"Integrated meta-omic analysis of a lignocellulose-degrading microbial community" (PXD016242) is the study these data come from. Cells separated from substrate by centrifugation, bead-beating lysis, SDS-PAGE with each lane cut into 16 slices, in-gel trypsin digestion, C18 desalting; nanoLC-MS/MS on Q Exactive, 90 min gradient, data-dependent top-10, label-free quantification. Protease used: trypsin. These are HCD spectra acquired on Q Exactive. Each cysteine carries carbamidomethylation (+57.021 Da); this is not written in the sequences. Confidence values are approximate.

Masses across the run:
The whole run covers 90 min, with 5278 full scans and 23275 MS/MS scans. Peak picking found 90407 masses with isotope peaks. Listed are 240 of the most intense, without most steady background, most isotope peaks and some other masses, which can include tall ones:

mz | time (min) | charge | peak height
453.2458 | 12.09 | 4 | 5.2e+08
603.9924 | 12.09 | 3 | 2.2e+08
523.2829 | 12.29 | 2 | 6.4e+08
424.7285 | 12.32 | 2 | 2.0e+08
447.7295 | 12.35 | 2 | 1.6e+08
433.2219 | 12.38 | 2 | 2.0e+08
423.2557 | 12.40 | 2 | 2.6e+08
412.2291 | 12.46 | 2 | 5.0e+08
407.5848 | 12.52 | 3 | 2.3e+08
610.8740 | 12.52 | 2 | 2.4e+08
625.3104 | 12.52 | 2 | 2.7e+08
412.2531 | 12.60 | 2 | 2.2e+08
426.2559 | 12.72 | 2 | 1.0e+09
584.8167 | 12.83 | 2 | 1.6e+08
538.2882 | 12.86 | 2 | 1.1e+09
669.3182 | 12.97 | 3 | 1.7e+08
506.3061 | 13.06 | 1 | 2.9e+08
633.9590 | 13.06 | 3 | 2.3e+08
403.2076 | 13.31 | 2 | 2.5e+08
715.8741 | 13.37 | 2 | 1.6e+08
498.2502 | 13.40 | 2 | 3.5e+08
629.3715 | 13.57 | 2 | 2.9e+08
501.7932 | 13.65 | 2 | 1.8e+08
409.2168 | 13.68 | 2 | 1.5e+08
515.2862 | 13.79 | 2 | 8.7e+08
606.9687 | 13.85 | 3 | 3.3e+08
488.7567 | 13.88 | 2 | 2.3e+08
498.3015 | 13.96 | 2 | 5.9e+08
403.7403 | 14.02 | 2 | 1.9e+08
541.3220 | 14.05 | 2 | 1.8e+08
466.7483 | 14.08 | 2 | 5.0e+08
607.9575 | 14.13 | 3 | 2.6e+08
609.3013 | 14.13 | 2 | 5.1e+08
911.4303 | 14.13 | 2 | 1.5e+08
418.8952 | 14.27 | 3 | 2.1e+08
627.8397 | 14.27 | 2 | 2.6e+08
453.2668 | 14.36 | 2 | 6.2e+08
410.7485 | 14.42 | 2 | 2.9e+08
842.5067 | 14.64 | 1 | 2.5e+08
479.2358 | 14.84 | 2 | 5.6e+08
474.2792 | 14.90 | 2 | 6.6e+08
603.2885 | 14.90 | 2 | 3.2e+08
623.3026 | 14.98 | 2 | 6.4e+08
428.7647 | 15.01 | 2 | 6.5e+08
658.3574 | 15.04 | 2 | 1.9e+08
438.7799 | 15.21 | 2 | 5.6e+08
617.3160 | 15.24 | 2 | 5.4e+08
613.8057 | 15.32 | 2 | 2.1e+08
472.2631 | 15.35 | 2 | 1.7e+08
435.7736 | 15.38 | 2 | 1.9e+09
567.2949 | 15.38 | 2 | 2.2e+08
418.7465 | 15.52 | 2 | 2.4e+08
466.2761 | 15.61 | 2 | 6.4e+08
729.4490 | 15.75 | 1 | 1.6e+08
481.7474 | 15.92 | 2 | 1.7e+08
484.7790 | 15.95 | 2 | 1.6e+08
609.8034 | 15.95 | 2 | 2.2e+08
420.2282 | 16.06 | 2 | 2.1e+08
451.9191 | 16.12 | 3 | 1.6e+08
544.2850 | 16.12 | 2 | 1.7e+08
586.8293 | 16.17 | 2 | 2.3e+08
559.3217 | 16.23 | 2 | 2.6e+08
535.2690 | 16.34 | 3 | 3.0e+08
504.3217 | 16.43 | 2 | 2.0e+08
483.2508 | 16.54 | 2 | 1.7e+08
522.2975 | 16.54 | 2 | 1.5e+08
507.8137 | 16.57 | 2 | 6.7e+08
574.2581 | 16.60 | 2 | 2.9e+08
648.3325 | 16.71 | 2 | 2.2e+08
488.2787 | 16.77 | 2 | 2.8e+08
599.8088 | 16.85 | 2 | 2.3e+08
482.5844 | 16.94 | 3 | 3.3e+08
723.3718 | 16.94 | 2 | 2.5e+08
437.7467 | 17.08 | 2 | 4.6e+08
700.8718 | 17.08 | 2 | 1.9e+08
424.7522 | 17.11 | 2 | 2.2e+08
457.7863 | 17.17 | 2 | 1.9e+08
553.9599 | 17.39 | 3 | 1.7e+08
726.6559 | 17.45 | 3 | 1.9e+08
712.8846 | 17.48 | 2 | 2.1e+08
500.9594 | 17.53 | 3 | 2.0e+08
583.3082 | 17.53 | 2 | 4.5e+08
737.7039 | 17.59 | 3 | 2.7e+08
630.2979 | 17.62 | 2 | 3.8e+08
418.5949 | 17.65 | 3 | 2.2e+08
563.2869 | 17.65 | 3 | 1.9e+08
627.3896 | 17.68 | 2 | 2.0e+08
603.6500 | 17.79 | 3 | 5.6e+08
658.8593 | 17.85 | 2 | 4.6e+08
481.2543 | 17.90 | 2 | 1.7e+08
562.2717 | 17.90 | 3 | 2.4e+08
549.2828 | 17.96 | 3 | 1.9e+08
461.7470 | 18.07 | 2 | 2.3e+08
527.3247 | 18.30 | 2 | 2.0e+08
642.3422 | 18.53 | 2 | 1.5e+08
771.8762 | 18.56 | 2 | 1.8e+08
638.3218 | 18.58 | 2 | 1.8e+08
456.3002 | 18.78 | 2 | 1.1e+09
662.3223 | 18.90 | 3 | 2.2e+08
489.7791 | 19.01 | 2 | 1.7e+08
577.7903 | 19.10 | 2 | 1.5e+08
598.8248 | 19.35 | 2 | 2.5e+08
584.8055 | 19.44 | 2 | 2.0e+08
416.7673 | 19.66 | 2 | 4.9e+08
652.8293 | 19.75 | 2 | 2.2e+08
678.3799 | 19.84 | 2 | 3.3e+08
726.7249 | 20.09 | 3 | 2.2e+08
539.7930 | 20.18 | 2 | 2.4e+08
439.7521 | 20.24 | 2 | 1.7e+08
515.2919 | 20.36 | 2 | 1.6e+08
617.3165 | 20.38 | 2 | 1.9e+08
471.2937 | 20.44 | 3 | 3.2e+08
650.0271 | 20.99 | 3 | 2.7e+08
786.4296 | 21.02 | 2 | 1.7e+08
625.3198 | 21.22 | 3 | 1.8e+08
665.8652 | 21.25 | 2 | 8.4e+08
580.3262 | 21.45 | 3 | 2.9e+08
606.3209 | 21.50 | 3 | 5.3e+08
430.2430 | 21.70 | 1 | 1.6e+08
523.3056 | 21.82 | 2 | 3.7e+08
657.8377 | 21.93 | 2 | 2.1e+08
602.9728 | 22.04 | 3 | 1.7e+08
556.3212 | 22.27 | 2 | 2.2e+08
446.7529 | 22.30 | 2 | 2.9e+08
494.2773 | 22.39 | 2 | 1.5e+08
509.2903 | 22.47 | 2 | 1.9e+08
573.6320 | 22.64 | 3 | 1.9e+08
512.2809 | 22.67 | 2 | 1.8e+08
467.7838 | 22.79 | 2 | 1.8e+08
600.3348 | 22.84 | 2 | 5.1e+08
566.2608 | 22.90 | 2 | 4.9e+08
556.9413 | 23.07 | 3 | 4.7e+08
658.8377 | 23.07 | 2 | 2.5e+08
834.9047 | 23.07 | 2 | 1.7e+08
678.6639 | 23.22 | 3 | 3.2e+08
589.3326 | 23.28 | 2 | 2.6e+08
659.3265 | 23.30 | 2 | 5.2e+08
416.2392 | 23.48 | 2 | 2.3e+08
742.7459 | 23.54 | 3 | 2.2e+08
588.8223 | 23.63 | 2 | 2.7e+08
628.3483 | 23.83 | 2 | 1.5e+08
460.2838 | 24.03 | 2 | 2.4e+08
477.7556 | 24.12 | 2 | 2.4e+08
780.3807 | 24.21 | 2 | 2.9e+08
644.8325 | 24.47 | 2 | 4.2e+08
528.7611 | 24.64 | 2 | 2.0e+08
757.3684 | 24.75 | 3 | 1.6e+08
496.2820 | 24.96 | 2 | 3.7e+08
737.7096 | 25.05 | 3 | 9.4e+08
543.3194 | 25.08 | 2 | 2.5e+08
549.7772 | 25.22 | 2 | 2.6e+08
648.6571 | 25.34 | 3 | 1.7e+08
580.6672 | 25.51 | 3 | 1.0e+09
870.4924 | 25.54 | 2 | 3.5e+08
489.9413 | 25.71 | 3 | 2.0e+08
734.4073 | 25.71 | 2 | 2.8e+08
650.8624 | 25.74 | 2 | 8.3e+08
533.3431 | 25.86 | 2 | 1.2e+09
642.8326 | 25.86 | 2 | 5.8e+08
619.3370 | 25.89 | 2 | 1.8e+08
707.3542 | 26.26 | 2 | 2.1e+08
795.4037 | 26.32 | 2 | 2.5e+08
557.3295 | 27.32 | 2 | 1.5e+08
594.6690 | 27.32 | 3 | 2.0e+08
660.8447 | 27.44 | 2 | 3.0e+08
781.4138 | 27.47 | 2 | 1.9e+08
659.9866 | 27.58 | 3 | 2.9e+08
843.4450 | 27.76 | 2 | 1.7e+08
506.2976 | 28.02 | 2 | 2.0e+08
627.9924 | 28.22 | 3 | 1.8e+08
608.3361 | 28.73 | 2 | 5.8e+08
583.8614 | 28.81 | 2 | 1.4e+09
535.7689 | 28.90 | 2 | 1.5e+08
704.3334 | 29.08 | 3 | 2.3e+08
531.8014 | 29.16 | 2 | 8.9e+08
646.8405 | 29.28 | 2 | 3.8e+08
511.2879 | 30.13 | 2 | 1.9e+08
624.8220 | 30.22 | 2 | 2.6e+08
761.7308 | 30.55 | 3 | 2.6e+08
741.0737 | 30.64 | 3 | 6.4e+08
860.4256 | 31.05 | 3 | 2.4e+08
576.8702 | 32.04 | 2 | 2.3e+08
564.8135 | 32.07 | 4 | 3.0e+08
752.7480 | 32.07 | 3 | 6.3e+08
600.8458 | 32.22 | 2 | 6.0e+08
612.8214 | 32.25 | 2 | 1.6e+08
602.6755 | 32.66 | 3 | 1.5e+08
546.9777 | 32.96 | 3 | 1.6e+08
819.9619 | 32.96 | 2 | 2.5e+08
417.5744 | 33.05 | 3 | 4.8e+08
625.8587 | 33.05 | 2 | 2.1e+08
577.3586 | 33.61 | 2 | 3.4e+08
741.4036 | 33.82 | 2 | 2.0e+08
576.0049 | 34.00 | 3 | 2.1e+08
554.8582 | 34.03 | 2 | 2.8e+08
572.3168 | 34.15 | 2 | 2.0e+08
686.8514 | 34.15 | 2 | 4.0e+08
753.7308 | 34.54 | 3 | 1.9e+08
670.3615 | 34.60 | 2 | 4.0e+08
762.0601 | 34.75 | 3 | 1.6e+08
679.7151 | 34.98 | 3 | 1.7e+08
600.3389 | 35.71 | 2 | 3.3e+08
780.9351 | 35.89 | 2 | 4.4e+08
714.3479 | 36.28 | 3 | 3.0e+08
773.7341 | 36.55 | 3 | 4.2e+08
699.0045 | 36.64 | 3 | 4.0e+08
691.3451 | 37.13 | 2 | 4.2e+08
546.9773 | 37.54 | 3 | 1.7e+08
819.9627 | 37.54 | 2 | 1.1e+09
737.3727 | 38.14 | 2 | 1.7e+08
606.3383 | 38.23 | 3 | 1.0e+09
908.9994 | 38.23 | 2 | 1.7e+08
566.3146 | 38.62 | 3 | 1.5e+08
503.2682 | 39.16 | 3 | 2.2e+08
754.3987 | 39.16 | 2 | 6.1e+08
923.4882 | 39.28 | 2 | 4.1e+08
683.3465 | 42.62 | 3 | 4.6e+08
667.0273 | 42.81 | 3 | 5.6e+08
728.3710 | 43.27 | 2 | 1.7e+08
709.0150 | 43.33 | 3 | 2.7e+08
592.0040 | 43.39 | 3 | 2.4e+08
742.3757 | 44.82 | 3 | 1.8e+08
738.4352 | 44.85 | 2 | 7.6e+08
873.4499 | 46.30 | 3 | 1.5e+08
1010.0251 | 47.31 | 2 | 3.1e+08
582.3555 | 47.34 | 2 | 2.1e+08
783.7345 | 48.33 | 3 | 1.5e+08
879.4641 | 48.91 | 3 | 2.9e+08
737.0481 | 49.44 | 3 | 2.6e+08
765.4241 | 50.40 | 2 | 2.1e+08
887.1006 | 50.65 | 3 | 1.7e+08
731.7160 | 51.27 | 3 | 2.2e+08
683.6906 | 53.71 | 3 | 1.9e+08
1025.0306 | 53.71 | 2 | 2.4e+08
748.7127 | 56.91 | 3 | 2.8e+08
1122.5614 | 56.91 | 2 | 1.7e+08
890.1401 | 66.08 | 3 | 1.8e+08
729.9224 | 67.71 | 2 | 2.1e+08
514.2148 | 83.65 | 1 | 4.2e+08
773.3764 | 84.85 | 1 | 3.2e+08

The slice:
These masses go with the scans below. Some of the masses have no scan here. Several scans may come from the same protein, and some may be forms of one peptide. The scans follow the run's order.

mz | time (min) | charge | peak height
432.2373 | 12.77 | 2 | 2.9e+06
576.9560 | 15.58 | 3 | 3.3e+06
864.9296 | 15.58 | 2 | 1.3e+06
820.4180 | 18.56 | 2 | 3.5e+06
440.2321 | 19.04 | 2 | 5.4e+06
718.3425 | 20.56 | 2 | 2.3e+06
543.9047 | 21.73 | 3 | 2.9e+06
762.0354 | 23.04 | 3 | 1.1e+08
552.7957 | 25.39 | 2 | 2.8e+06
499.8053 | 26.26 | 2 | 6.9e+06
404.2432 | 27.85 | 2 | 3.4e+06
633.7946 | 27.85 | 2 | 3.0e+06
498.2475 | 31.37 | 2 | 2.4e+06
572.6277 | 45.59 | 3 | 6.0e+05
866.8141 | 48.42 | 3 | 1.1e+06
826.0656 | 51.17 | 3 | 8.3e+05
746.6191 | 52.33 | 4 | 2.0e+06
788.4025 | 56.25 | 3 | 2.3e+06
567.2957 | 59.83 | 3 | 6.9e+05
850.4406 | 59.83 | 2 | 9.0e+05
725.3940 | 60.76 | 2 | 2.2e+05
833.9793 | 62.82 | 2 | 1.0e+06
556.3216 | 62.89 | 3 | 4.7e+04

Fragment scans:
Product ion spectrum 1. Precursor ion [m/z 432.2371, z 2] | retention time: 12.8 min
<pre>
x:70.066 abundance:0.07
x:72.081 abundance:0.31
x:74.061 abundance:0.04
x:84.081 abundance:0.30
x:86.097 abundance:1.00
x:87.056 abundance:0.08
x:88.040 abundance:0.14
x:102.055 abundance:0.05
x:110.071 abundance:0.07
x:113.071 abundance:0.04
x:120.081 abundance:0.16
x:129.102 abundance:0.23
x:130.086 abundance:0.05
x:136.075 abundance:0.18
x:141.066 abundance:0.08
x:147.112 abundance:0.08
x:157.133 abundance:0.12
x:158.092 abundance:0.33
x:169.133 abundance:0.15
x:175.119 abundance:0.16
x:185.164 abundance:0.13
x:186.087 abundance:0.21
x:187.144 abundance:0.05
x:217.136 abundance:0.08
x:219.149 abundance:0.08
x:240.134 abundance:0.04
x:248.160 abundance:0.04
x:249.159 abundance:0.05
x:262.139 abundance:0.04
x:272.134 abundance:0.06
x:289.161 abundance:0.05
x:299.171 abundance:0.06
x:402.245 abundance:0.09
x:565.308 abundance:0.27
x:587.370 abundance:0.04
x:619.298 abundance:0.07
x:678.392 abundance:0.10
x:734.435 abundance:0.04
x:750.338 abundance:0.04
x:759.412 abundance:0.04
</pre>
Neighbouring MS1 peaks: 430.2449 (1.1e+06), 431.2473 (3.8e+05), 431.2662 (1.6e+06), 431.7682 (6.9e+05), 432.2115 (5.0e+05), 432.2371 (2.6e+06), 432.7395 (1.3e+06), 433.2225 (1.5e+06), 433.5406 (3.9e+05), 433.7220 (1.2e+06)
Ion assignments:
175.119  y1
289.161  y2
402.245  y3
565.308  y4
678.392  y5
186.087  b2
299.171  b3
272.134  y2-NH3
87.056  a1
158.092  a2
86.097  immonium L/I
136.075  immonium Y
Peptide call: NAIYINR [highly likely, 90%]
Source protein: Amine oxidase (Cthe_2149, A3DHC3, Acetivibrio thermocellus)

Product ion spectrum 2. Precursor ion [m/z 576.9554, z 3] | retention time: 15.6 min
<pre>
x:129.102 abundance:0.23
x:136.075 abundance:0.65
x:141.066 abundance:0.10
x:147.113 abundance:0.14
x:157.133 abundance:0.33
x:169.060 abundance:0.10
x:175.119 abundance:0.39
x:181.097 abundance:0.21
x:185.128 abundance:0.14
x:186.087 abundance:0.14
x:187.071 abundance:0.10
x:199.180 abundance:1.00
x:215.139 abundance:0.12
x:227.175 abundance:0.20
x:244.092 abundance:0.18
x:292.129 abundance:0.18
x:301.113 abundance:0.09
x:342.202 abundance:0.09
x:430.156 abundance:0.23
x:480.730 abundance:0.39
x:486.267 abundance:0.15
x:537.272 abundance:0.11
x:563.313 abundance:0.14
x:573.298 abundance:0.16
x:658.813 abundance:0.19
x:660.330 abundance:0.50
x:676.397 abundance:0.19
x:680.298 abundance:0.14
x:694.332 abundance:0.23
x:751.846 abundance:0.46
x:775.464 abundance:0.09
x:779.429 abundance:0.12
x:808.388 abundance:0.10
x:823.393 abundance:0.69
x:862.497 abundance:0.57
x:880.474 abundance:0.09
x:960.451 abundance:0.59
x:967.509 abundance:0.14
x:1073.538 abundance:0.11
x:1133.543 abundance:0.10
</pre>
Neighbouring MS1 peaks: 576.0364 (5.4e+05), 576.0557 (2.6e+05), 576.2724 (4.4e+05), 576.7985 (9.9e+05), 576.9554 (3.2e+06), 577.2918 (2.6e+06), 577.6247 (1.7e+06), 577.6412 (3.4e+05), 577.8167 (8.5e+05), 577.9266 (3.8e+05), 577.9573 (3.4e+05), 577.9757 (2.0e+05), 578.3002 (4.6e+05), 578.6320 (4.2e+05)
Ion assignments:
175.119  y1
486.267  y4
573.298  y5
660.330  y6
823.393  y7
960.451  y8
480.730  y8++
1073.538  y9
537.272  y9++
658.813  y12++
694.332  y13++
751.846  y14++
808.388  y15++
227.175  b2
342.202  b3
199.180  a2
186.087  internal AGG
187.071  internal DA
244.092  internal DAG
301.113  internal DAGG
136.075  immonium Y
Peptide call: IIDAGGEIHYSSPVDR [almost certain, 99%]
Source protein: Amine oxidase (Cthe_2149, A3DHC3, Acetivibrio thermocellus)

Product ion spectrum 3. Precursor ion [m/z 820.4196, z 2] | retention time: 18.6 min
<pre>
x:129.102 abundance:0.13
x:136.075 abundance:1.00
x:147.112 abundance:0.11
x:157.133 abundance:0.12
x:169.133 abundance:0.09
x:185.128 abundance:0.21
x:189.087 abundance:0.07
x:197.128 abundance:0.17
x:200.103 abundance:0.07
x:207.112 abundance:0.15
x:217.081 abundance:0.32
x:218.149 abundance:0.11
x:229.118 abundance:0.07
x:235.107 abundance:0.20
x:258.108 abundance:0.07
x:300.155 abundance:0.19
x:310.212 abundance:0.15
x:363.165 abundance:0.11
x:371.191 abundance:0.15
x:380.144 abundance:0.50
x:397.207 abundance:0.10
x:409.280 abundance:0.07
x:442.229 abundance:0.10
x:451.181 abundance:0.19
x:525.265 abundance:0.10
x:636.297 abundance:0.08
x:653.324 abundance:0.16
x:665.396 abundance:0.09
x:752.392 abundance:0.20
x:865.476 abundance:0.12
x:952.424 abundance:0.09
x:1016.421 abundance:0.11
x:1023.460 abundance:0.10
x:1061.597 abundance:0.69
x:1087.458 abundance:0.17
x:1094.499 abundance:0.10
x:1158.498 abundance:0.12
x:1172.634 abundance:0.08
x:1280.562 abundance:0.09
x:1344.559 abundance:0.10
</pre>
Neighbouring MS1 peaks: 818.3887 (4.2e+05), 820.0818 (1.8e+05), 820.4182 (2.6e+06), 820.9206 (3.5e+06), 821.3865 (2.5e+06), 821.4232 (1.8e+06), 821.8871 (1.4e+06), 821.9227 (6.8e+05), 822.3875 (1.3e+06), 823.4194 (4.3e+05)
Ion assignments:
147.112  y1
397.207  y3
525.265  y4
653.324  y5
752.392  y6
865.476  y7
1061.597  y9
217.081  b2
380.144  b3
451.181  b4
129.102  y1-H2O
636.297  y5-NH3
1172.634  y10-NH3
189.087  a2
169.133  internal PV-CO
197.128  internal PV
200.103  internal AQ
207.112  internal YA-CO
235.107  internal YA
310.212  internal PVI
363.165  internal YAQ
409.280  internal PVIV
665.396  internal PVIVQQ
136.075  immonium Y
Peptide call: TDYAQPVIVQQYSK [almost certain, 99%]
Source protein: Amine oxidase (Cthe_2149, A3DHC3, Acetivibrio thermocellus)

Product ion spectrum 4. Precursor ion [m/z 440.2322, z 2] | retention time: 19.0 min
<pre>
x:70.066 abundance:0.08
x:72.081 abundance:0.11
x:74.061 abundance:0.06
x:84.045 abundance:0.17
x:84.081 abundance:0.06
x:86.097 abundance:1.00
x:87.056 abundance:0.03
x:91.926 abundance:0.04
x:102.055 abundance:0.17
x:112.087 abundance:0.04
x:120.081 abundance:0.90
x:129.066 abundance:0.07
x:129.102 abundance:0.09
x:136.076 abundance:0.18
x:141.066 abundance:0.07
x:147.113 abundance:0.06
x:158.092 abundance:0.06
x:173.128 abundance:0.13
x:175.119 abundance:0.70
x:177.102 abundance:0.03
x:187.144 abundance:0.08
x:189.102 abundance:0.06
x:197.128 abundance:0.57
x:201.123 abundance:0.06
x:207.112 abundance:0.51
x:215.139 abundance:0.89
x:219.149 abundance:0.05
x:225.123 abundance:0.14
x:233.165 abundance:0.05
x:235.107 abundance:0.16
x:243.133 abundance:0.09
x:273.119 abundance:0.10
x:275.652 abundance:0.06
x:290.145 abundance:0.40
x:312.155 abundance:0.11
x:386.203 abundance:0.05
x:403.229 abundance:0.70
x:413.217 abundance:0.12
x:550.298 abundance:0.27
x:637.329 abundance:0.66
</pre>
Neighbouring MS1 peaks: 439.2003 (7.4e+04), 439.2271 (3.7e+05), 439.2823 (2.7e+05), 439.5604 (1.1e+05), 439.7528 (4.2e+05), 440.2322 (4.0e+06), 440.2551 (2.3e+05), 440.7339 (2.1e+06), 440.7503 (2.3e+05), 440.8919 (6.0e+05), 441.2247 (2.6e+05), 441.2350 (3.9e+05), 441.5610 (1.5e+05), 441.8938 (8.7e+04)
Ion assignments:
175.119  y1
290.145  y2
403.229  y3
550.298  y4
275.652  y4++
637.329  y5
243.133  b2
158.092  y1-NH3
273.119  y2-NH3
386.203  y3-NH3
225.123  b2-H2O
312.155  b3-H2O
102.055  a1
215.139  a2
173.128  internal LS-CO
201.123  internal LS
207.112  internal SF-CO
235.107  internal SF
84.045  immonium E-H2O
86.097  immonium L/I
112.087  immonium R-NH3
120.081  immonium F
Peptide call: ELSFIDR [almost certain, 99%]
Source protein: Amine oxidase (Cthe_2149, A3DHC3, Acetivibrio thermocellus)

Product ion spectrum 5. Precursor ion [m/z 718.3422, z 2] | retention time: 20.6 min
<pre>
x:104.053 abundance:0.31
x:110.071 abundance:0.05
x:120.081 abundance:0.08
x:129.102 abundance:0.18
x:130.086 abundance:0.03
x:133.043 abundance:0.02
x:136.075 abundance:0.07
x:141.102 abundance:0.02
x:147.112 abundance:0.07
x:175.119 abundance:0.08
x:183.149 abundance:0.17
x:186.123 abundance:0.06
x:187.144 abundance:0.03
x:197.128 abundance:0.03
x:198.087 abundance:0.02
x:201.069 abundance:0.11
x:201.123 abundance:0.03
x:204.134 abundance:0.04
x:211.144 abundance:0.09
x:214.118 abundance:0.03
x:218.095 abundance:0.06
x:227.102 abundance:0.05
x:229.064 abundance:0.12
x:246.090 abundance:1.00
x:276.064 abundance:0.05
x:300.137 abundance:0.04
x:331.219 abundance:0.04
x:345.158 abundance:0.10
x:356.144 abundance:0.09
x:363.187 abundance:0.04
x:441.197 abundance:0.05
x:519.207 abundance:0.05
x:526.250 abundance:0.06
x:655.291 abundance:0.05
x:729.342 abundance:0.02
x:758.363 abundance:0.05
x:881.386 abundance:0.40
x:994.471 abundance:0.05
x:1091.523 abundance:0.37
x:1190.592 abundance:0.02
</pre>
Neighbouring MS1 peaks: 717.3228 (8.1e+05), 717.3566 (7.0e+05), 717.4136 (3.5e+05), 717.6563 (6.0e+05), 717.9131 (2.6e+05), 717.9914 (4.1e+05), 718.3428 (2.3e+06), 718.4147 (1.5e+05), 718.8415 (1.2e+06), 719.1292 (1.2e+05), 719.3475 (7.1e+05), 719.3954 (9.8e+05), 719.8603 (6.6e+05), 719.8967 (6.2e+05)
Ion assignments:
147.112  y1
363.187  y3
526.250  y4
655.291  y5
881.386  y7
441.197  y7++
994.471  y8
1091.523  y9
1190.592  y10
246.090  b2
345.158  b3
129.102  y1-H2O
130.086  y1-NH3
229.064  b2-NH3
218.095  a2
183.149  internal PL-CO
186.123  internal NV-CO
197.128  internal VP
211.144  internal PL
214.118  internal NV
227.102  internal PE
356.144  internal PEE
519.207  internal PEEY
729.342  internal PLPEEY
104.053  immonium M
136.075  immonium Y
Peptide call: MNVPLPEEYSEK [almost certain, 99%]
Source protein: Amine oxidase (Cthe_2149, A3DHC3, Acetivibrio thermocellus)

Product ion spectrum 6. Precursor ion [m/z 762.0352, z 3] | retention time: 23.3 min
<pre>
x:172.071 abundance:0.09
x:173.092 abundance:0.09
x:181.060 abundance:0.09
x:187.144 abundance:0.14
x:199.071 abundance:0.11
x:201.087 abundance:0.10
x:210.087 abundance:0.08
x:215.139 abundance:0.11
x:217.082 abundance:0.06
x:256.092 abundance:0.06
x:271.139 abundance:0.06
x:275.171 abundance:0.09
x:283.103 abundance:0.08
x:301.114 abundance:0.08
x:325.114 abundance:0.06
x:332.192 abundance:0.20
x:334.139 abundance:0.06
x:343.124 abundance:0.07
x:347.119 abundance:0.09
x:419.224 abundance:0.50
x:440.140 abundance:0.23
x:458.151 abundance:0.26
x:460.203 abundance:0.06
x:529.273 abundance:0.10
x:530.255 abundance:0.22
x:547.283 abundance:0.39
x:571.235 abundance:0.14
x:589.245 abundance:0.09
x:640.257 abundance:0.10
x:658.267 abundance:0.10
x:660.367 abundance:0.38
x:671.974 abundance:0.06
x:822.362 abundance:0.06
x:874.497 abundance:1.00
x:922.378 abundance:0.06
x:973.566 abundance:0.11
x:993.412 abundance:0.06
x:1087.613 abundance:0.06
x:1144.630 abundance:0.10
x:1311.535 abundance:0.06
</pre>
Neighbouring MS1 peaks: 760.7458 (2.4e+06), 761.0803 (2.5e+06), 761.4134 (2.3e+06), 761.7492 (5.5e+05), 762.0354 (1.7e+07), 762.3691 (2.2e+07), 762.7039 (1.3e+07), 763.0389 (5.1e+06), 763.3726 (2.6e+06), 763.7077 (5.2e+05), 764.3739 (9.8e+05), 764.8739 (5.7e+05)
Ion assignments: no ion series assigned
Peptide call: no peptide assigned

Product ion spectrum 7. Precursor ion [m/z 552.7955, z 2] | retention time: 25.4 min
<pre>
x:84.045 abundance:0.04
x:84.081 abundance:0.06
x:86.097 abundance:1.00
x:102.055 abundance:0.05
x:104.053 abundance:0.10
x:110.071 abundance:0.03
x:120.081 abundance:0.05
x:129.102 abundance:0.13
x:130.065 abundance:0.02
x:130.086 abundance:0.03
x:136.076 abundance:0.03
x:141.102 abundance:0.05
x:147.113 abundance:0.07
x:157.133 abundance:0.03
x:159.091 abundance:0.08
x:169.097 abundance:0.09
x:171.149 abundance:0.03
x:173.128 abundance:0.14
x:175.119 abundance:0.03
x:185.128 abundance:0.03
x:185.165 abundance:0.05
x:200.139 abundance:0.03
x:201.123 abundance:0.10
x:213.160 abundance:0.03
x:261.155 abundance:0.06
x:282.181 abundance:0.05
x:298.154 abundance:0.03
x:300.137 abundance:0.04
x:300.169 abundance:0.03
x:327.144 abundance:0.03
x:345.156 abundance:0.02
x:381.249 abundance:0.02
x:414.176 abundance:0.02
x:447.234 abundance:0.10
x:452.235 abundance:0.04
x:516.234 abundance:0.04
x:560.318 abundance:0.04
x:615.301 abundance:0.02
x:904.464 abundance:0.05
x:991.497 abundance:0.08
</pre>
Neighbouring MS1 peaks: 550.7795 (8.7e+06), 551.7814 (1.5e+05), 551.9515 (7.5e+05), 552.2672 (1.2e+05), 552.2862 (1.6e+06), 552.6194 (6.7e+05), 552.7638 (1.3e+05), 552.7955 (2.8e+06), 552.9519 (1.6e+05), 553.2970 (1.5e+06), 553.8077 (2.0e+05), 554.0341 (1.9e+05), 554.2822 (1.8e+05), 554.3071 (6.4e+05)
Ion assignments:
147.113  y1
261.155  y2
447.234  y3
560.318  y4
904.464  y7
991.497  y8
201.123  b2
129.102  y1-H2O
130.086  y1-NH3
173.128  a2
300.169  internal WL
327.144  internal GTW-H2O
345.156  internal GTW
84.081  immonium K-NH3
86.097  immonium L/I
159.091  immonium W
Peptide call: ISGTWLWNK [almost certain, 99%]
Source protein: Amine oxidase (Cthe_2149, A3DHC3, Acetivibrio thermocellus)

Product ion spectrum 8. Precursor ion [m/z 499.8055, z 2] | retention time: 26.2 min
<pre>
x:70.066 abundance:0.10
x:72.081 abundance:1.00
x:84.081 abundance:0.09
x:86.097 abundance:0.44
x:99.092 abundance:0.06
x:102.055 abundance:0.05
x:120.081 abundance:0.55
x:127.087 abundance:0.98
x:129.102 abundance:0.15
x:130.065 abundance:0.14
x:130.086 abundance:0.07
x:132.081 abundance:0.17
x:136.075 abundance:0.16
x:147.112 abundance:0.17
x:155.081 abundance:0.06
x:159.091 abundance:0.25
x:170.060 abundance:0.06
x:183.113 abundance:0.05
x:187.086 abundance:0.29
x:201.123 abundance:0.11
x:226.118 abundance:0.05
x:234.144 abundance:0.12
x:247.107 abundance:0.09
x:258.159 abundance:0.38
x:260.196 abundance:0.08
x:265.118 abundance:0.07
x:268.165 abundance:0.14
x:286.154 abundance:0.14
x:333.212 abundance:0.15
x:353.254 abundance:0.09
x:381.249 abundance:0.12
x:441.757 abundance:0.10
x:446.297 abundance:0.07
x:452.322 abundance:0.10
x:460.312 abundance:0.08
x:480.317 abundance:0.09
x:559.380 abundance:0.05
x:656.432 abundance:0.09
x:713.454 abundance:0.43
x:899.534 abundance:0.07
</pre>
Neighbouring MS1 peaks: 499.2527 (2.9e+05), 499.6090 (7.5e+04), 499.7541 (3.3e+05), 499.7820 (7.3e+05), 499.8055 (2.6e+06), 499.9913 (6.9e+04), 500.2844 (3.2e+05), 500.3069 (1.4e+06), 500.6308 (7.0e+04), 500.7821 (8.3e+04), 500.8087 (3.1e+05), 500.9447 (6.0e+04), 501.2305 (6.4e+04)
Ion assignments:
147.112  y1
234.144  y2
333.212  y3
446.297  y4
559.380  y5
656.432  y6
713.454  y7
899.534  y8
286.154  b2
129.102  y1-H2O
130.086  y1-NH3
441.757  y8-NH3++
258.159  a2
127.087  internal GP-CO
155.081  internal GP
268.165  internal GPL
381.249  internal GPLL
70.066  immonium P
72.081  immonium V
84.081  immonium K-NH3
86.097  immonium L/I
159.091  immonium W
Peptide call: VWGPLLVSK [almost certain, 99%]
Source protein: Amine oxidase (Cthe_2149, A3DHC3, Acetivibrio thermocellus)

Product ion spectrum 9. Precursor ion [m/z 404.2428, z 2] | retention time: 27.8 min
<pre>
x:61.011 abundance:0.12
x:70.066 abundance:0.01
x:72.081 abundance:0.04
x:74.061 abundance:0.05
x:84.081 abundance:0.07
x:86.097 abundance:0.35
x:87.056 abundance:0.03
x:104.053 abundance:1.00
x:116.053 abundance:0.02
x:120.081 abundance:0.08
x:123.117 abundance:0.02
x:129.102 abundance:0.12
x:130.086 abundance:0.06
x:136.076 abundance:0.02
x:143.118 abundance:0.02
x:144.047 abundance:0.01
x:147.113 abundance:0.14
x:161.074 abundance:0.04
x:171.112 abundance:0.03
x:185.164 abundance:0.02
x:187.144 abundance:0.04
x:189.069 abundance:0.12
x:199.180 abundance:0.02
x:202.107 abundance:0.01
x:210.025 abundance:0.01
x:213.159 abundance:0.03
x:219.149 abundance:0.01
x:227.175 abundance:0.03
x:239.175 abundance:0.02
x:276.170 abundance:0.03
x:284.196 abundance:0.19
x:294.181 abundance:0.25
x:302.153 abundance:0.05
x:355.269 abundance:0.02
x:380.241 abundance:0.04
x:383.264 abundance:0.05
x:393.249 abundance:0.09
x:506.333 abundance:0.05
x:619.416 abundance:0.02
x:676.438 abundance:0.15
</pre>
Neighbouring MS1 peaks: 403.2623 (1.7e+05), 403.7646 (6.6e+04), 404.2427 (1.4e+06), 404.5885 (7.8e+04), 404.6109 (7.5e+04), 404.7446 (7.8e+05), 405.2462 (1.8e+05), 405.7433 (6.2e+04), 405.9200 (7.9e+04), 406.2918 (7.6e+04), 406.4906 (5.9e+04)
Ion assignments:
147.113  y1
294.181  y2
393.249  y3
506.333  y4
619.416  y5
676.438  y6
189.069  b2
302.153  b3
129.102  y1-H2O
130.086  y1-NH3
276.170  y2-H2O
161.074  a2
143.118  internal GL-CO
171.112  internal GL
185.164  internal LV-CO
199.180  internal LL-CO
213.159  internal LV
227.175  internal LL
284.196  internal GLL
383.264  internal GLLV
72.081  immonium V
84.081  immonium K-NH3
86.097  immonium L/I
104.053  immonium M
120.081  immonium F
Peptide call: MGLLVFK [almost certain, 99%]
Source protein: Amine oxidase (Cthe_2149, A3DHC3, Acetivibrio thermocellus)

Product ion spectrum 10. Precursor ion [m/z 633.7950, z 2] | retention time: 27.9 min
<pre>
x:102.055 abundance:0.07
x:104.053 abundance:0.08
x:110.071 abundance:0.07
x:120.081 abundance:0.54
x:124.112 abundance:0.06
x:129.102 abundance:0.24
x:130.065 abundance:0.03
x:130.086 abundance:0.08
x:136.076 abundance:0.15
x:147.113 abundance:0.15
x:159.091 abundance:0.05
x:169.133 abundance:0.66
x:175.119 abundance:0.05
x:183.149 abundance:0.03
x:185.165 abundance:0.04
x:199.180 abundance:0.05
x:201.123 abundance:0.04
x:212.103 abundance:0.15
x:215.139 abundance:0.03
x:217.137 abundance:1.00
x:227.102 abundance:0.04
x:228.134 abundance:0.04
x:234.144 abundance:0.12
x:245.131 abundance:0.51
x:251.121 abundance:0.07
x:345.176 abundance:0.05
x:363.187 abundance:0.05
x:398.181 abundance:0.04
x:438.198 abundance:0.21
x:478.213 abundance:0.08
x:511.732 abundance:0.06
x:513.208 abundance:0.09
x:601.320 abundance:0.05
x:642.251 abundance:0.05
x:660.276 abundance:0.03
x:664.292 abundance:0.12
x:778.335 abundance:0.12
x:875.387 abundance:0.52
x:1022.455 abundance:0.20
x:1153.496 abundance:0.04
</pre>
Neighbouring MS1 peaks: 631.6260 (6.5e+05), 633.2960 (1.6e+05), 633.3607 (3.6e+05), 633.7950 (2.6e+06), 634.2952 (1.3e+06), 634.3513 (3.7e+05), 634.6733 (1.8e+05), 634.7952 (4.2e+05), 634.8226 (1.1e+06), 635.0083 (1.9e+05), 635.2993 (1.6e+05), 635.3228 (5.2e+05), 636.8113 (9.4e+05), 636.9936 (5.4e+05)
Ion assignments:
147.113  y1
234.144  y2
363.187  y3
478.213  y4
664.292  y5
778.335  y6
875.387  y7
438.198  y7++
1022.455  y8
511.732  y8++
1153.496  y9
245.131  b2
129.102  y1-H2O
130.086  y1-NH3
345.176  y3-H2O
217.137  a2
212.103  internal PN
398.181  internal PNW
513.208  internal PNWD
642.251  internal PNWDE
102.055  immonium E
104.053  immonium M
120.081  immonium F
159.091  immonium W
Peptide call: IMFPNWDESK [almost certain, 99%]
Source protein: Amine oxidase (Cthe_2149, A3DHC3, Acetivibrio thermocellus)

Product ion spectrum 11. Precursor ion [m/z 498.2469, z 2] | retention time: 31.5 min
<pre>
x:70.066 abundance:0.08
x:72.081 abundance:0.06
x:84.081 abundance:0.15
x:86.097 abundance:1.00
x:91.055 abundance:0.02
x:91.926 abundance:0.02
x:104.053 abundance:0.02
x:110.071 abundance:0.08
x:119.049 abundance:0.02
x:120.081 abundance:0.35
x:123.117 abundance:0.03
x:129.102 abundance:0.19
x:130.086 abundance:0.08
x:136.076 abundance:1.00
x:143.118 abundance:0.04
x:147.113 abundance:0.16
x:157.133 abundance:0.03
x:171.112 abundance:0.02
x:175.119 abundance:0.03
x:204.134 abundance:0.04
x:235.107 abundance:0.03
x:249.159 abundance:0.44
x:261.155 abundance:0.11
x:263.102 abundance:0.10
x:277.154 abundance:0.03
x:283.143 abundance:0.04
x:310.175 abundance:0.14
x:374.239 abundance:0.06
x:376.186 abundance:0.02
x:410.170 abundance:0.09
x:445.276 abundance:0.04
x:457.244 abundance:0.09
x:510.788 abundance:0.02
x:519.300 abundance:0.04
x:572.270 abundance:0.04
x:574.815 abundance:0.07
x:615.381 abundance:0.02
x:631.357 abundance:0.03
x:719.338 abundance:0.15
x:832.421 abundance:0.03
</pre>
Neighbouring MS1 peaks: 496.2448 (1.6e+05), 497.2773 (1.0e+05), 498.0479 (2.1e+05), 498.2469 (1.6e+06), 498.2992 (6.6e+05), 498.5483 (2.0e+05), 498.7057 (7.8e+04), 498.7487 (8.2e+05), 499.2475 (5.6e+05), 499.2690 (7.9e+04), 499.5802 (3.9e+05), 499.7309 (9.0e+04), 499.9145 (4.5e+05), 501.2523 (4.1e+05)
Ion assignments:
147.113  y1
310.175  y2
457.244  y3
572.270  y4
719.338  y5
832.421  y6
277.154  b2
129.102  y1-H2O
130.086  y1-NH3
249.159  a2
235.107  internal FD-CO
263.102  internal FD
376.186  internal IFD
410.170  internal FDF
84.081  immonium K-NH3
86.097  immonium L/I
120.081  immonium F
136.076  immonium Y
Peptide call: YIFDFYK [almost certain, 99%]
Source protein: Glutamine--scyllo-inositol transaminase (Cthe_2345, A3DHW8, Acetivibrio thermocellus)
Likely also present: KPM[Oxidation]LGIGLGHQLLGLALGGK [z=4] - y2 204.134, y3 261.155, y4 374.239, y5 445.276, y7 615.381

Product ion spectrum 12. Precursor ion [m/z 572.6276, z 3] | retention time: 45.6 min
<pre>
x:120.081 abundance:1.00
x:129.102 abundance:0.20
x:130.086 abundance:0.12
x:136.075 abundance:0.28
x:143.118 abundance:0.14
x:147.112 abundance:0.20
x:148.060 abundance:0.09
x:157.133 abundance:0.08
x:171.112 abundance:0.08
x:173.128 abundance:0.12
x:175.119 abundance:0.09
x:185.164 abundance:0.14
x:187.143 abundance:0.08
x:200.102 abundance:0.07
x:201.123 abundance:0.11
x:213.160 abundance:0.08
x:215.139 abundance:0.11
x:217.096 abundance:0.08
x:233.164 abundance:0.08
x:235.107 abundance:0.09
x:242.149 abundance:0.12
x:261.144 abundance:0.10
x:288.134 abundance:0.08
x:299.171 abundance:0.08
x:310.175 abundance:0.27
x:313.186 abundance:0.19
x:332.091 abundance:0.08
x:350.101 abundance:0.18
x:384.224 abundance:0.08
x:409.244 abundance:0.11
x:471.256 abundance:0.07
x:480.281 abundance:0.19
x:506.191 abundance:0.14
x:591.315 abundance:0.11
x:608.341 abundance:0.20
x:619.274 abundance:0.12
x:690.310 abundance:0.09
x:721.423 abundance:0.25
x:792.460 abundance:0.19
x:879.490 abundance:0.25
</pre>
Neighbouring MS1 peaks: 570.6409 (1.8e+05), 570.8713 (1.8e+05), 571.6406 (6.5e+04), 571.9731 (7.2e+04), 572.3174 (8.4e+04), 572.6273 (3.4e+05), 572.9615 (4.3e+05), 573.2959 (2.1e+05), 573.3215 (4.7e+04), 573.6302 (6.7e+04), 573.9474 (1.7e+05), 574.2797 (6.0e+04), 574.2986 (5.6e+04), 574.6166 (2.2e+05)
Ion assignments:
147.112  y1
310.175  y2
409.244  y3
480.281  y4
608.341  y5
721.423  y6
792.460  y7
879.490  y8
350.101  b3
506.191  b5
619.274  b6
690.310  b7
129.102  y1-H2O
130.086  y1-NH3
591.315  y5-NH3
332.091  b3-H2O
143.118  internal GI-CO
171.112  internal GI
200.102  internal QA
217.096  internal FS-H2O
235.107  internal FS
242.149  internal LQ
299.171  internal QAV
313.186  internal ALQ
384.224  internal ALQA
120.081  immonium F
136.075  immonium Y
Peptide call: DSM[Oxidation]VGIAFSALQAVYK [almost certain, 99%]
Source protein: Ig domain protein (Cthe_2348, A3DHX1, Acetivibrio thermocellus)

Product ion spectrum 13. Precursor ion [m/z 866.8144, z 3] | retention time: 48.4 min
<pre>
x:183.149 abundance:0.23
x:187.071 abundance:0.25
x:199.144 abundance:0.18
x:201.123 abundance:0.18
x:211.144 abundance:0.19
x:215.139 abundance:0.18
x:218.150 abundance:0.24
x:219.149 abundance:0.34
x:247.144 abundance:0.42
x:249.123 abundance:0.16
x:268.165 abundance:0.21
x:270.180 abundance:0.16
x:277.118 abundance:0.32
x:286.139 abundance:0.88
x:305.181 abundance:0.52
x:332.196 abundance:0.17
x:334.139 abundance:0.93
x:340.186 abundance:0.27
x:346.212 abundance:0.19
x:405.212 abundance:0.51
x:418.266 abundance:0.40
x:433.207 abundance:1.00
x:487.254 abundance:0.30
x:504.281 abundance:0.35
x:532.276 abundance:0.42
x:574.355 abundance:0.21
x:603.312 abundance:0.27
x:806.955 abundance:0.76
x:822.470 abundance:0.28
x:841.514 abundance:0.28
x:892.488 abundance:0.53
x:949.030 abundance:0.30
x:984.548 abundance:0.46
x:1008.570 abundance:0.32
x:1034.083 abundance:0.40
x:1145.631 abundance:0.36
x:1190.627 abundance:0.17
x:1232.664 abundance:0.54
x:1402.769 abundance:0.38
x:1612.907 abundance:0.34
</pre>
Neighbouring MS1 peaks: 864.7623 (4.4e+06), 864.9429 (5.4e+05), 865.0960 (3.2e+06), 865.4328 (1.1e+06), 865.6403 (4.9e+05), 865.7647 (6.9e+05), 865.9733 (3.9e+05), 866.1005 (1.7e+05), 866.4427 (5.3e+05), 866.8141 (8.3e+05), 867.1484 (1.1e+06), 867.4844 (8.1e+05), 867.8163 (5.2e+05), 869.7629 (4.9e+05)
Ion assignments:
218.150  y2
305.181  y3
418.266  y4
574.355  y6
822.470  y8
1008.570  y10
1145.631  y11
1232.664  y12
1402.769  y14
1612.907  y16
806.955  y16++
892.488  y18++
949.030  y19++
984.548  y20++
1034.083  y21++
286.139  b3
433.207  b4
532.276  b5
201.123  y2-NH3
405.212  a4
504.281  a5
183.149  internal PL-CO
187.071  internal GE
199.144  internal VV
211.144  internal PL
219.149  internal FV-CO
247.144  internal FV
249.123  internal TF
268.165  internal PLG
270.180  internal VVA
277.118  internal EF
334.139  internal GEF
346.212  internal FVV
Peptide call: VGEFVVAIGNPLGLSHSVTFGVLSAK [almost certain, 99%]
Source protein: DO serine protease (htrA, B5YA04, Coprothermobacter proteolyticus)

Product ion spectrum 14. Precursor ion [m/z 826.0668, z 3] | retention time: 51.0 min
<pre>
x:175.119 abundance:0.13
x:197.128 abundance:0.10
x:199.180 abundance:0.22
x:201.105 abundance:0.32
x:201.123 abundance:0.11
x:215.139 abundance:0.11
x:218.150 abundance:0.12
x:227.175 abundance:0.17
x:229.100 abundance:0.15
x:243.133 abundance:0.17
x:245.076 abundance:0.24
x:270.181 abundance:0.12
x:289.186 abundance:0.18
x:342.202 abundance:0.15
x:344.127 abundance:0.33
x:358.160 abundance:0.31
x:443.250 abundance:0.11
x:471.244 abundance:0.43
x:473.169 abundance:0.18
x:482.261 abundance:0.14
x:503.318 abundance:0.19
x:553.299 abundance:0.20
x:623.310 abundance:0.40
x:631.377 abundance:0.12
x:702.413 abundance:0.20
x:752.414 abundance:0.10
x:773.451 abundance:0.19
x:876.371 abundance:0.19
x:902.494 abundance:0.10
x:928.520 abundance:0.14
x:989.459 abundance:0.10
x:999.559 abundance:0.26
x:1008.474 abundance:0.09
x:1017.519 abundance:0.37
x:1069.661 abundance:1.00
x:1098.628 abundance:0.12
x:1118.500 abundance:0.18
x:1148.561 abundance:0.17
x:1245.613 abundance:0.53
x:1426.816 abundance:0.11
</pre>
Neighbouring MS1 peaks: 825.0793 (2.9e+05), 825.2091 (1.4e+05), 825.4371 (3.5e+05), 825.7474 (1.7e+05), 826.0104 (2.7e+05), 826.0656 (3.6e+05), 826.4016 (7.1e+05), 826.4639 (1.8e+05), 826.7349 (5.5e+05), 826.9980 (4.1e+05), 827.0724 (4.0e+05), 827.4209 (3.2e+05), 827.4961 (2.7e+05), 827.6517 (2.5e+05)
Ion assignments:
218.150  y2
289.186  y3
503.318  y5
631.377  y6
702.413  y7
773.451  y8
902.494  y9
1017.519  y10
1148.561  y11
1245.613  y12
623.310  y12++
876.371  b8
989.459  b9
1118.500  b10
201.123  y2-NH3
344.127  internal PMD
473.169  internal PMDE
Peptide call: LFGQEDDALEIPMDEAAQTLAAK [almost certain, 99%]
Source protein: Ig domain protein (Cthe_2348, A3DHX1, Acetivibrio thermocellus)

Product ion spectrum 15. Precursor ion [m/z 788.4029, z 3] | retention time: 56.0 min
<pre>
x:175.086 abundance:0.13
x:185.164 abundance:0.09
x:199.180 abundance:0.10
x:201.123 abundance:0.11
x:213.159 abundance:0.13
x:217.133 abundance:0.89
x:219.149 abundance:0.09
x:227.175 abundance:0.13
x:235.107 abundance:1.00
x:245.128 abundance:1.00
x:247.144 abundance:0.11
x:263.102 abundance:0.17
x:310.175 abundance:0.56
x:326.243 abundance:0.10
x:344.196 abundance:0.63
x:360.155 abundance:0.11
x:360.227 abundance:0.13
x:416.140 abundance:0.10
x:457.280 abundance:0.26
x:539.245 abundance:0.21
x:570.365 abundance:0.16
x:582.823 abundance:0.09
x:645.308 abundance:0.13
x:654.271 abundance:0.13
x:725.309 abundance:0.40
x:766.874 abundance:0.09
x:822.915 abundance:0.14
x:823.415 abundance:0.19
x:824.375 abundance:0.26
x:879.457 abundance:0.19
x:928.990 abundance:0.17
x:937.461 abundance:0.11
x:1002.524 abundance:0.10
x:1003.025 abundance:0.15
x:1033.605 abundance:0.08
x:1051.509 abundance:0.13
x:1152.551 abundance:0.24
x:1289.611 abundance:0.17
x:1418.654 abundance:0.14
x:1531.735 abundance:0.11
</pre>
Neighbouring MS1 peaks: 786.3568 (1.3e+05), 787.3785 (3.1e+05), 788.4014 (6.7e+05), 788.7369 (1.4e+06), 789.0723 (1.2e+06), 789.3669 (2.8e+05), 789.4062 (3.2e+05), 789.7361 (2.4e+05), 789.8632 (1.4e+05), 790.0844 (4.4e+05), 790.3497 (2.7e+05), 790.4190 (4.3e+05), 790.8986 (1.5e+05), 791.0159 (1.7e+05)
Ion assignments:
310.175  y2
539.245  y4
654.271  y5
725.309  y6
824.375  y7
937.461  y8
1051.509  y9
1152.551  y10
1289.611  y11
645.308  y11++
1418.654  y12
1531.735  y13
822.915  y14++
879.457  y15++
928.990  y16++
1002.524  y17++
263.102  b2
360.155  b3
235.107  a2
185.164  internal VL-CO
199.180  internal LL-CO
213.159  internal VL
217.133  internal FP-CO
219.149  internal FV-CO
227.175  internal LL
245.128  internal FP
247.144  internal FV
326.243  internal VLL
344.196  internal PFV
360.227  internal FVL
416.140  internal ADND
457.280  internal PFVL
570.365  internal PFVLL
823.415  y14++ M+1
1003.025  y17++ M+1
Peptide call: DFPFVLLIEHTNLVADNDYK [almost certain, 99%]
Source protein: Amine oxidase (Cthe_2149, A3DHC3, Acetivibrio thermocellus)

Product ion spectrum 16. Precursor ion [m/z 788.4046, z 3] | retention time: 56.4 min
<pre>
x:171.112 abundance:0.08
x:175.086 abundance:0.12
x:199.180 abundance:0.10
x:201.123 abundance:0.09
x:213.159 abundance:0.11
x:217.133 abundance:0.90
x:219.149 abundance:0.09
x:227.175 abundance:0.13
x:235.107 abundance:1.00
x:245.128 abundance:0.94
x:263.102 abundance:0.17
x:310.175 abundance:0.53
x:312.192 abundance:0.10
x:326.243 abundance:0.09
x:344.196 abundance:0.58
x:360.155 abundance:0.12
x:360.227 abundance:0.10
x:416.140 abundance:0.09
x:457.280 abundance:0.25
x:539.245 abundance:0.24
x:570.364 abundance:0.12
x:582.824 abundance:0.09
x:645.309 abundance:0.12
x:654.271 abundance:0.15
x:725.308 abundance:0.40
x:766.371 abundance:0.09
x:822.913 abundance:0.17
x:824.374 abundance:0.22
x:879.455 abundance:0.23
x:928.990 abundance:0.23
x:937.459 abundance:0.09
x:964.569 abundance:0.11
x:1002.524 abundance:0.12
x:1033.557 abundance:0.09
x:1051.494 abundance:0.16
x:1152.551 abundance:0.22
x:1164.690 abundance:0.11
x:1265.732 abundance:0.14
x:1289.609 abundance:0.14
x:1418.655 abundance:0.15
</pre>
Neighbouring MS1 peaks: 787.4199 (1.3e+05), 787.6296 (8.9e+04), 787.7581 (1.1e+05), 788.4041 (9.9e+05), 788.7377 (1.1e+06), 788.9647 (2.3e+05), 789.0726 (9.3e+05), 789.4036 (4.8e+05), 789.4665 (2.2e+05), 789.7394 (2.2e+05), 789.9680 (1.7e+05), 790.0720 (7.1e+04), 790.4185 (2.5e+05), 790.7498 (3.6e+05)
The same precursor as scan 15 and at about the same time. Shared peaks include that scan's y10, y11, y11++, y12, y14++, y15++, y16++ and y17++.
Ion assignments:
310.175  y2
539.245  y4
654.271  y5
725.308  y6
824.374  y7
937.459  y8
1051.494  y9
1152.551  y10
1289.609  y11
645.309  y11++
1418.655  y12
766.371  y13++
822.913  y14++
879.455  y15++
928.990  y16++
1002.524  y17++
263.102  b2
360.155  b3
235.107  a2
171.112  internal VA
199.180  internal LL-CO
213.159  internal VL
217.133  internal FP-CO
227.175  internal LL
245.128  internal FP
326.243  internal VLL
344.196  internal PFV
360.227  internal FVL
416.140  internal ADND
457.280  internal PFVL
570.364  internal PFVLL
Peptide call: DFPFVLLIEHTNLVADNDYK [almost certain, 99%]
Source protein: Amine oxidase (Cthe_2149, A3DHC3, Acetivibrio thermocellus)

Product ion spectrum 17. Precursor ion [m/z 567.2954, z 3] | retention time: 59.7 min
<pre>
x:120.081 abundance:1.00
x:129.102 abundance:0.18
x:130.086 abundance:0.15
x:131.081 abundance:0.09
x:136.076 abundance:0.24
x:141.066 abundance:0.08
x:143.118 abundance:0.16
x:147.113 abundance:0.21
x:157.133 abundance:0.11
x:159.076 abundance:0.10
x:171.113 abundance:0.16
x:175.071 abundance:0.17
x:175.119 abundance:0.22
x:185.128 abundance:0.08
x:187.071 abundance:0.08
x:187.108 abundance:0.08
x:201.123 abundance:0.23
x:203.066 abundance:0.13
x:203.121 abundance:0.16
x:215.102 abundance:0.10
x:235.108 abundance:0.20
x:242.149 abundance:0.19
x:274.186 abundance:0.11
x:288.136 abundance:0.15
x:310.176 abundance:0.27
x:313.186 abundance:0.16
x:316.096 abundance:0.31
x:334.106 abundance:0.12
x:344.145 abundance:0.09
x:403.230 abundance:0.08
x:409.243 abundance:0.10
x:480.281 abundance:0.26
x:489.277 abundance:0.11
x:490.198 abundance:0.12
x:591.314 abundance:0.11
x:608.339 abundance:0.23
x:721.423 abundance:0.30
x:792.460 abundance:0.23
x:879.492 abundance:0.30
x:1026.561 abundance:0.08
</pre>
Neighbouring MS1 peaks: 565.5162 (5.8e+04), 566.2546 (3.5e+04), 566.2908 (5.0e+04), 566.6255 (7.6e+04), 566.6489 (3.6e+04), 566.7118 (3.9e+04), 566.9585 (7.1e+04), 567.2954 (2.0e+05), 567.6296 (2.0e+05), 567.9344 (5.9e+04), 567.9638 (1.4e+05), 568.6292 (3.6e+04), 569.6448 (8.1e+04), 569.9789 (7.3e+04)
Relative to scan 12, the neutral mass is about 16.00 Da lighter. The peaks in common include scan 12's y1, y2, y3, y4, y5, y6, y7 and y8. Moved by the same mass: that scan's b3 to 334.106, b5 to 490.198.
Ion assignments:
147.113  y1
310.176  y2
409.243  y3
480.281  y4
608.339  y5
721.423  y6
792.460  y7
879.492  y8
1026.561  y9
203.066  b2
334.106  b3
490.198  b5
129.102  y1-H2O
130.086  y1-NH3
591.314  y5-NH3
316.096  b3-H2O
175.071  a2
131.081  internal SA-CO
141.066  internal SA-H2O
143.118  internal GI-CO
157.133  internal IA-CO
159.076  internal SA
171.113  internal GI
185.128  internal IA
235.108  internal FS
242.149  internal LQ
288.136  internal MVG
313.186  internal ALQ
120.081  immonium F
136.076  immonium Y
Peptide call: DSMVGIAFSALQAVYK [almost certain, 99%]
Source protein: Ig domain protein (Cthe_2348, A3DHX1, Acetivibrio thermocellus)

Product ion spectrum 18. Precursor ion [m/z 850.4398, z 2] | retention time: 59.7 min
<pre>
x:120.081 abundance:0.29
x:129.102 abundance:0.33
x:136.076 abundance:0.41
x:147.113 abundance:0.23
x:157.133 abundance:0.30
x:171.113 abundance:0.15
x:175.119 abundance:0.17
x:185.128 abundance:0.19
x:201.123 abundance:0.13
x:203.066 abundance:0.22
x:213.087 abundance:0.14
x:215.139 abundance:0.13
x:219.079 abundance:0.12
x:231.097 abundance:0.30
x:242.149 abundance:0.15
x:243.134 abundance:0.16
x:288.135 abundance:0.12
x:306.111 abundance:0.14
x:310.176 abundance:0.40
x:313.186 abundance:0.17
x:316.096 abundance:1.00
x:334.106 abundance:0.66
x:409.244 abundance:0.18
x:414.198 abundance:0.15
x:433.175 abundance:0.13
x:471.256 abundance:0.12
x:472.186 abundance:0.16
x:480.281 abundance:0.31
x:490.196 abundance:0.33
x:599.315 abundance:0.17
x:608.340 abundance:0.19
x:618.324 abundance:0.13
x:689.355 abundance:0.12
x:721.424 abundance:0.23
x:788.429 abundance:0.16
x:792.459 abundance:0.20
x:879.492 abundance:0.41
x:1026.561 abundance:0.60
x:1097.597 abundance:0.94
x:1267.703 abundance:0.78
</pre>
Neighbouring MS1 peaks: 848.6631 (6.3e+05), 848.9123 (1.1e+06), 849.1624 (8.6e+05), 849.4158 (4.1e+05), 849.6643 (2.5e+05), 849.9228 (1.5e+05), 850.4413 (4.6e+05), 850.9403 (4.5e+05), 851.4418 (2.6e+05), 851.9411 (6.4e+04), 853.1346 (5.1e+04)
Same neutral mass as scan 17, at another charge and at about the same time. The peaks in common include that scan's y2, y3, y4, y5, y6, y7, y8 and y9.
Ion assignments:
147.113  y1
310.176  y2
409.244  y3
480.281  y4
608.340  y5
721.424  y6
792.459  y7
879.492  y8
1026.561  y9
1097.597  y10
1267.703  y12
203.066  b2
334.106  b3
433.175  b4
490.196  b5
129.102  y1-H2O
316.096  b3-H2O
472.186  b5-H2O
306.111  a3
157.133  internal IA-CO
171.113  internal GI
185.128  internal IA
219.079  internal SM
242.149  internal LQ
288.135  internal MVG
313.186  internal ALQ
120.081  immonium F
136.076  immonium Y
Peptide call: DSMVGIAFSALQAVYK [almost certain, 99%]
Source protein: Ig domain protein (Cthe_2348, A3DHX1, Acetivibrio thermocellus)

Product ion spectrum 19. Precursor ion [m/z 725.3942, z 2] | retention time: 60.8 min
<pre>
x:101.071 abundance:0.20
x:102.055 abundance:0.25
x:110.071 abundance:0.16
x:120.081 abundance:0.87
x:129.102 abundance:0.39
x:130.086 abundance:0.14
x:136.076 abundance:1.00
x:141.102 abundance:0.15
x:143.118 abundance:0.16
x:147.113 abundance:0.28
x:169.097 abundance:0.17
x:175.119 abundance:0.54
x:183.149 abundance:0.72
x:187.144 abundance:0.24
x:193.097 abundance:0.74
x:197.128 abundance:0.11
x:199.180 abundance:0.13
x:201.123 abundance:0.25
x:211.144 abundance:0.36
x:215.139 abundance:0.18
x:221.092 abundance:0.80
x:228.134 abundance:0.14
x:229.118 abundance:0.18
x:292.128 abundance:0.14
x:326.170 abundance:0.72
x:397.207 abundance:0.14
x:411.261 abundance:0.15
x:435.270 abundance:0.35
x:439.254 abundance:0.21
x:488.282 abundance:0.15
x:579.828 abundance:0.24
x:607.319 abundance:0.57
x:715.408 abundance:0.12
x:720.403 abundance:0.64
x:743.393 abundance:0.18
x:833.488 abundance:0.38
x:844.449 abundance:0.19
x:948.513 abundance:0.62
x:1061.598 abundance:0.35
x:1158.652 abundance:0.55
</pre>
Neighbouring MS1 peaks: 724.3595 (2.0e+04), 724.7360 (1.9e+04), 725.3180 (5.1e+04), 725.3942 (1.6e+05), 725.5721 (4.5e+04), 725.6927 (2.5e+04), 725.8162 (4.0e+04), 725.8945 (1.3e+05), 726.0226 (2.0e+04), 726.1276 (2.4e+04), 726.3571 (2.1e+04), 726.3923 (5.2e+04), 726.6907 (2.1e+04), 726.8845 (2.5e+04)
Ion assignments: no ion series assigned
Peptide call: none found

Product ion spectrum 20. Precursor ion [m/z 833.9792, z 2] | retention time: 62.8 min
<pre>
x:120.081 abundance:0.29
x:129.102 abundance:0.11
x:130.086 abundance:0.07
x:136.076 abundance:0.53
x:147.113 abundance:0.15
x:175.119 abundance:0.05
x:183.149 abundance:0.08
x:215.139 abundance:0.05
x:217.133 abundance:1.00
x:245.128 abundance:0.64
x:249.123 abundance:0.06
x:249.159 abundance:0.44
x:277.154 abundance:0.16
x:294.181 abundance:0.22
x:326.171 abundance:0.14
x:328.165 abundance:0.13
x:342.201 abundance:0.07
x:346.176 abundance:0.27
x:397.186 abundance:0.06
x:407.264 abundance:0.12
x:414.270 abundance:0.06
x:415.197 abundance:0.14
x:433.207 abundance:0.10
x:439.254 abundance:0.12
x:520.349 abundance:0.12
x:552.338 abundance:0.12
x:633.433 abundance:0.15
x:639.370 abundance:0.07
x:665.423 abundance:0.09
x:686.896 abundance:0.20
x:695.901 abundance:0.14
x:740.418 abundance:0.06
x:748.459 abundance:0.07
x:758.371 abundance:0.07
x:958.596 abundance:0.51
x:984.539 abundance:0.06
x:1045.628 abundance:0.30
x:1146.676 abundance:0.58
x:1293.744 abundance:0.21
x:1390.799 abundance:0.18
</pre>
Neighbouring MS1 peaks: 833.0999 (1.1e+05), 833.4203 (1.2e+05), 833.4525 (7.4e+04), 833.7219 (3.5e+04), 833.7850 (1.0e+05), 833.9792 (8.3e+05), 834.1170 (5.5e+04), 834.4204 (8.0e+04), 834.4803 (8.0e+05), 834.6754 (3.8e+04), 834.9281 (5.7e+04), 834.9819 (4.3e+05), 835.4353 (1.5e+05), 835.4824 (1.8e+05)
Ion assignments:
147.113  y1
294.181  y2
407.264  y3
520.349  y4
633.433  y5
748.459  y6
958.596  y8
1045.628  y9
1146.676  y10
1293.744  y11
1390.799  y12
695.901  y12++
277.154  b2
129.102  y1-H2O
130.086  y1-NH3
686.896  y12-H2O++
249.159  a2
217.133  internal PF-CO
245.128  internal PF
249.123  internal FT
326.171  internal PID
328.165  internal PFT-H2O
342.201  internal IDL
346.176  internal PFT
433.207  internal PFTS
439.254  internal PIDL
552.338  internal PIDLL
665.423  internal PIDLLL
120.081  immonium F
136.076  immonium Y
Peptide call: LYPFTSPIDLLLFK [almost certain, 99%]
Source protein: Amine oxidase (Cthe_2149, A3DHC3, Acetivibrio thermocellus)

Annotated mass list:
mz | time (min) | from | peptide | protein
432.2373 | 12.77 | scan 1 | NAIYINR | Amine oxidase (A3DHC3)
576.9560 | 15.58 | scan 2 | IIDAGGEIHYSSPVDR | Amine oxidase (A3DHC3)
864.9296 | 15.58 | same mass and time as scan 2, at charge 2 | IIDAGGEIHYSSPVDR | Amine oxidase (A3DHC3)
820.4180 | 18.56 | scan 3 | TDYAQPVIVQQYSK | Amine oxidase (A3DHC3)
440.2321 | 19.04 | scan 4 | ELSFIDR | Amine oxidase (A3DHC3)
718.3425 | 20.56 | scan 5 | MNVPLPEEYSEK | Amine oxidase (A3DHC3)
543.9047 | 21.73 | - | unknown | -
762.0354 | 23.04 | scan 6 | unknown | -
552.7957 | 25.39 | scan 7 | ISGTWLWNK | Amine oxidase (A3DHC3)
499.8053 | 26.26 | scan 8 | VWGPLLVSK | Amine oxidase (A3DHC3)
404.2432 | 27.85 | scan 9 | MGLLVFK | Amine oxidase (A3DHC3)
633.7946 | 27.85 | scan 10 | IMFPNWDESK | Amine oxidase (A3DHC3)
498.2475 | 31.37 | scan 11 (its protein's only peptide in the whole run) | YIFDFYK | Glutamine--scyllo-inositol transaminase (A3DHW8) (rests on one peptide)
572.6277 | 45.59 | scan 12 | DSM[Oxidation]VGIAFSALQAVYK | Ig domain protein (A3DHX1)
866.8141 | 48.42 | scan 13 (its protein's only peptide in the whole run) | VGEFVVAIGNPLGLSHSVTFGVLSAK | htrA (rests on one peptide)
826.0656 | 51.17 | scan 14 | LFGQEDDALEIPMDEAAQTLAAK | Ig domain protein (A3DHX1)
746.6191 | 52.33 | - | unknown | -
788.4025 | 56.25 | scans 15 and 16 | DFPFVLLIEHTNLVADNDYK | Amine oxidase (A3DHC3)
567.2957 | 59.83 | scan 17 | DSMVGIAFSALQAVYK | Ig domain protein (A3DHX1)
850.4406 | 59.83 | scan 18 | DSMVGIAFSALQAVYK | Ig domain protein (A3DHX1)
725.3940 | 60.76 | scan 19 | unknown | -
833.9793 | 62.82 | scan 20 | LYPFTSPIDLLLFK | Amine oxidase (A3DHC3)
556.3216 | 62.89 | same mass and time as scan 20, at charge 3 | LYPFTSPIDLLLFK | Amine oxidase (A3DHC3)

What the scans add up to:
- Scans 1, 2, 3, 4, 5, 7, 8, 9, 10, 15, 16 and 20: 11 peptides of Amine oxidase (Cthe_2149, A3DHC3, Acetivibrio thermocellus). These scans cover residues 83-89, 91-111, 114-120, 151-159, 167-175, 210-225, 260-271, 303-322, 356-365 and 374-387 of its 429 residues.
- Scans 12, 14, 17 and 18: 2 peptides of Ig domain protein (Cthe_2348, A3DHX1, Acetivibrio thermocellus). These scans cover residues 72-94 and 183-198 of its 1036 residues.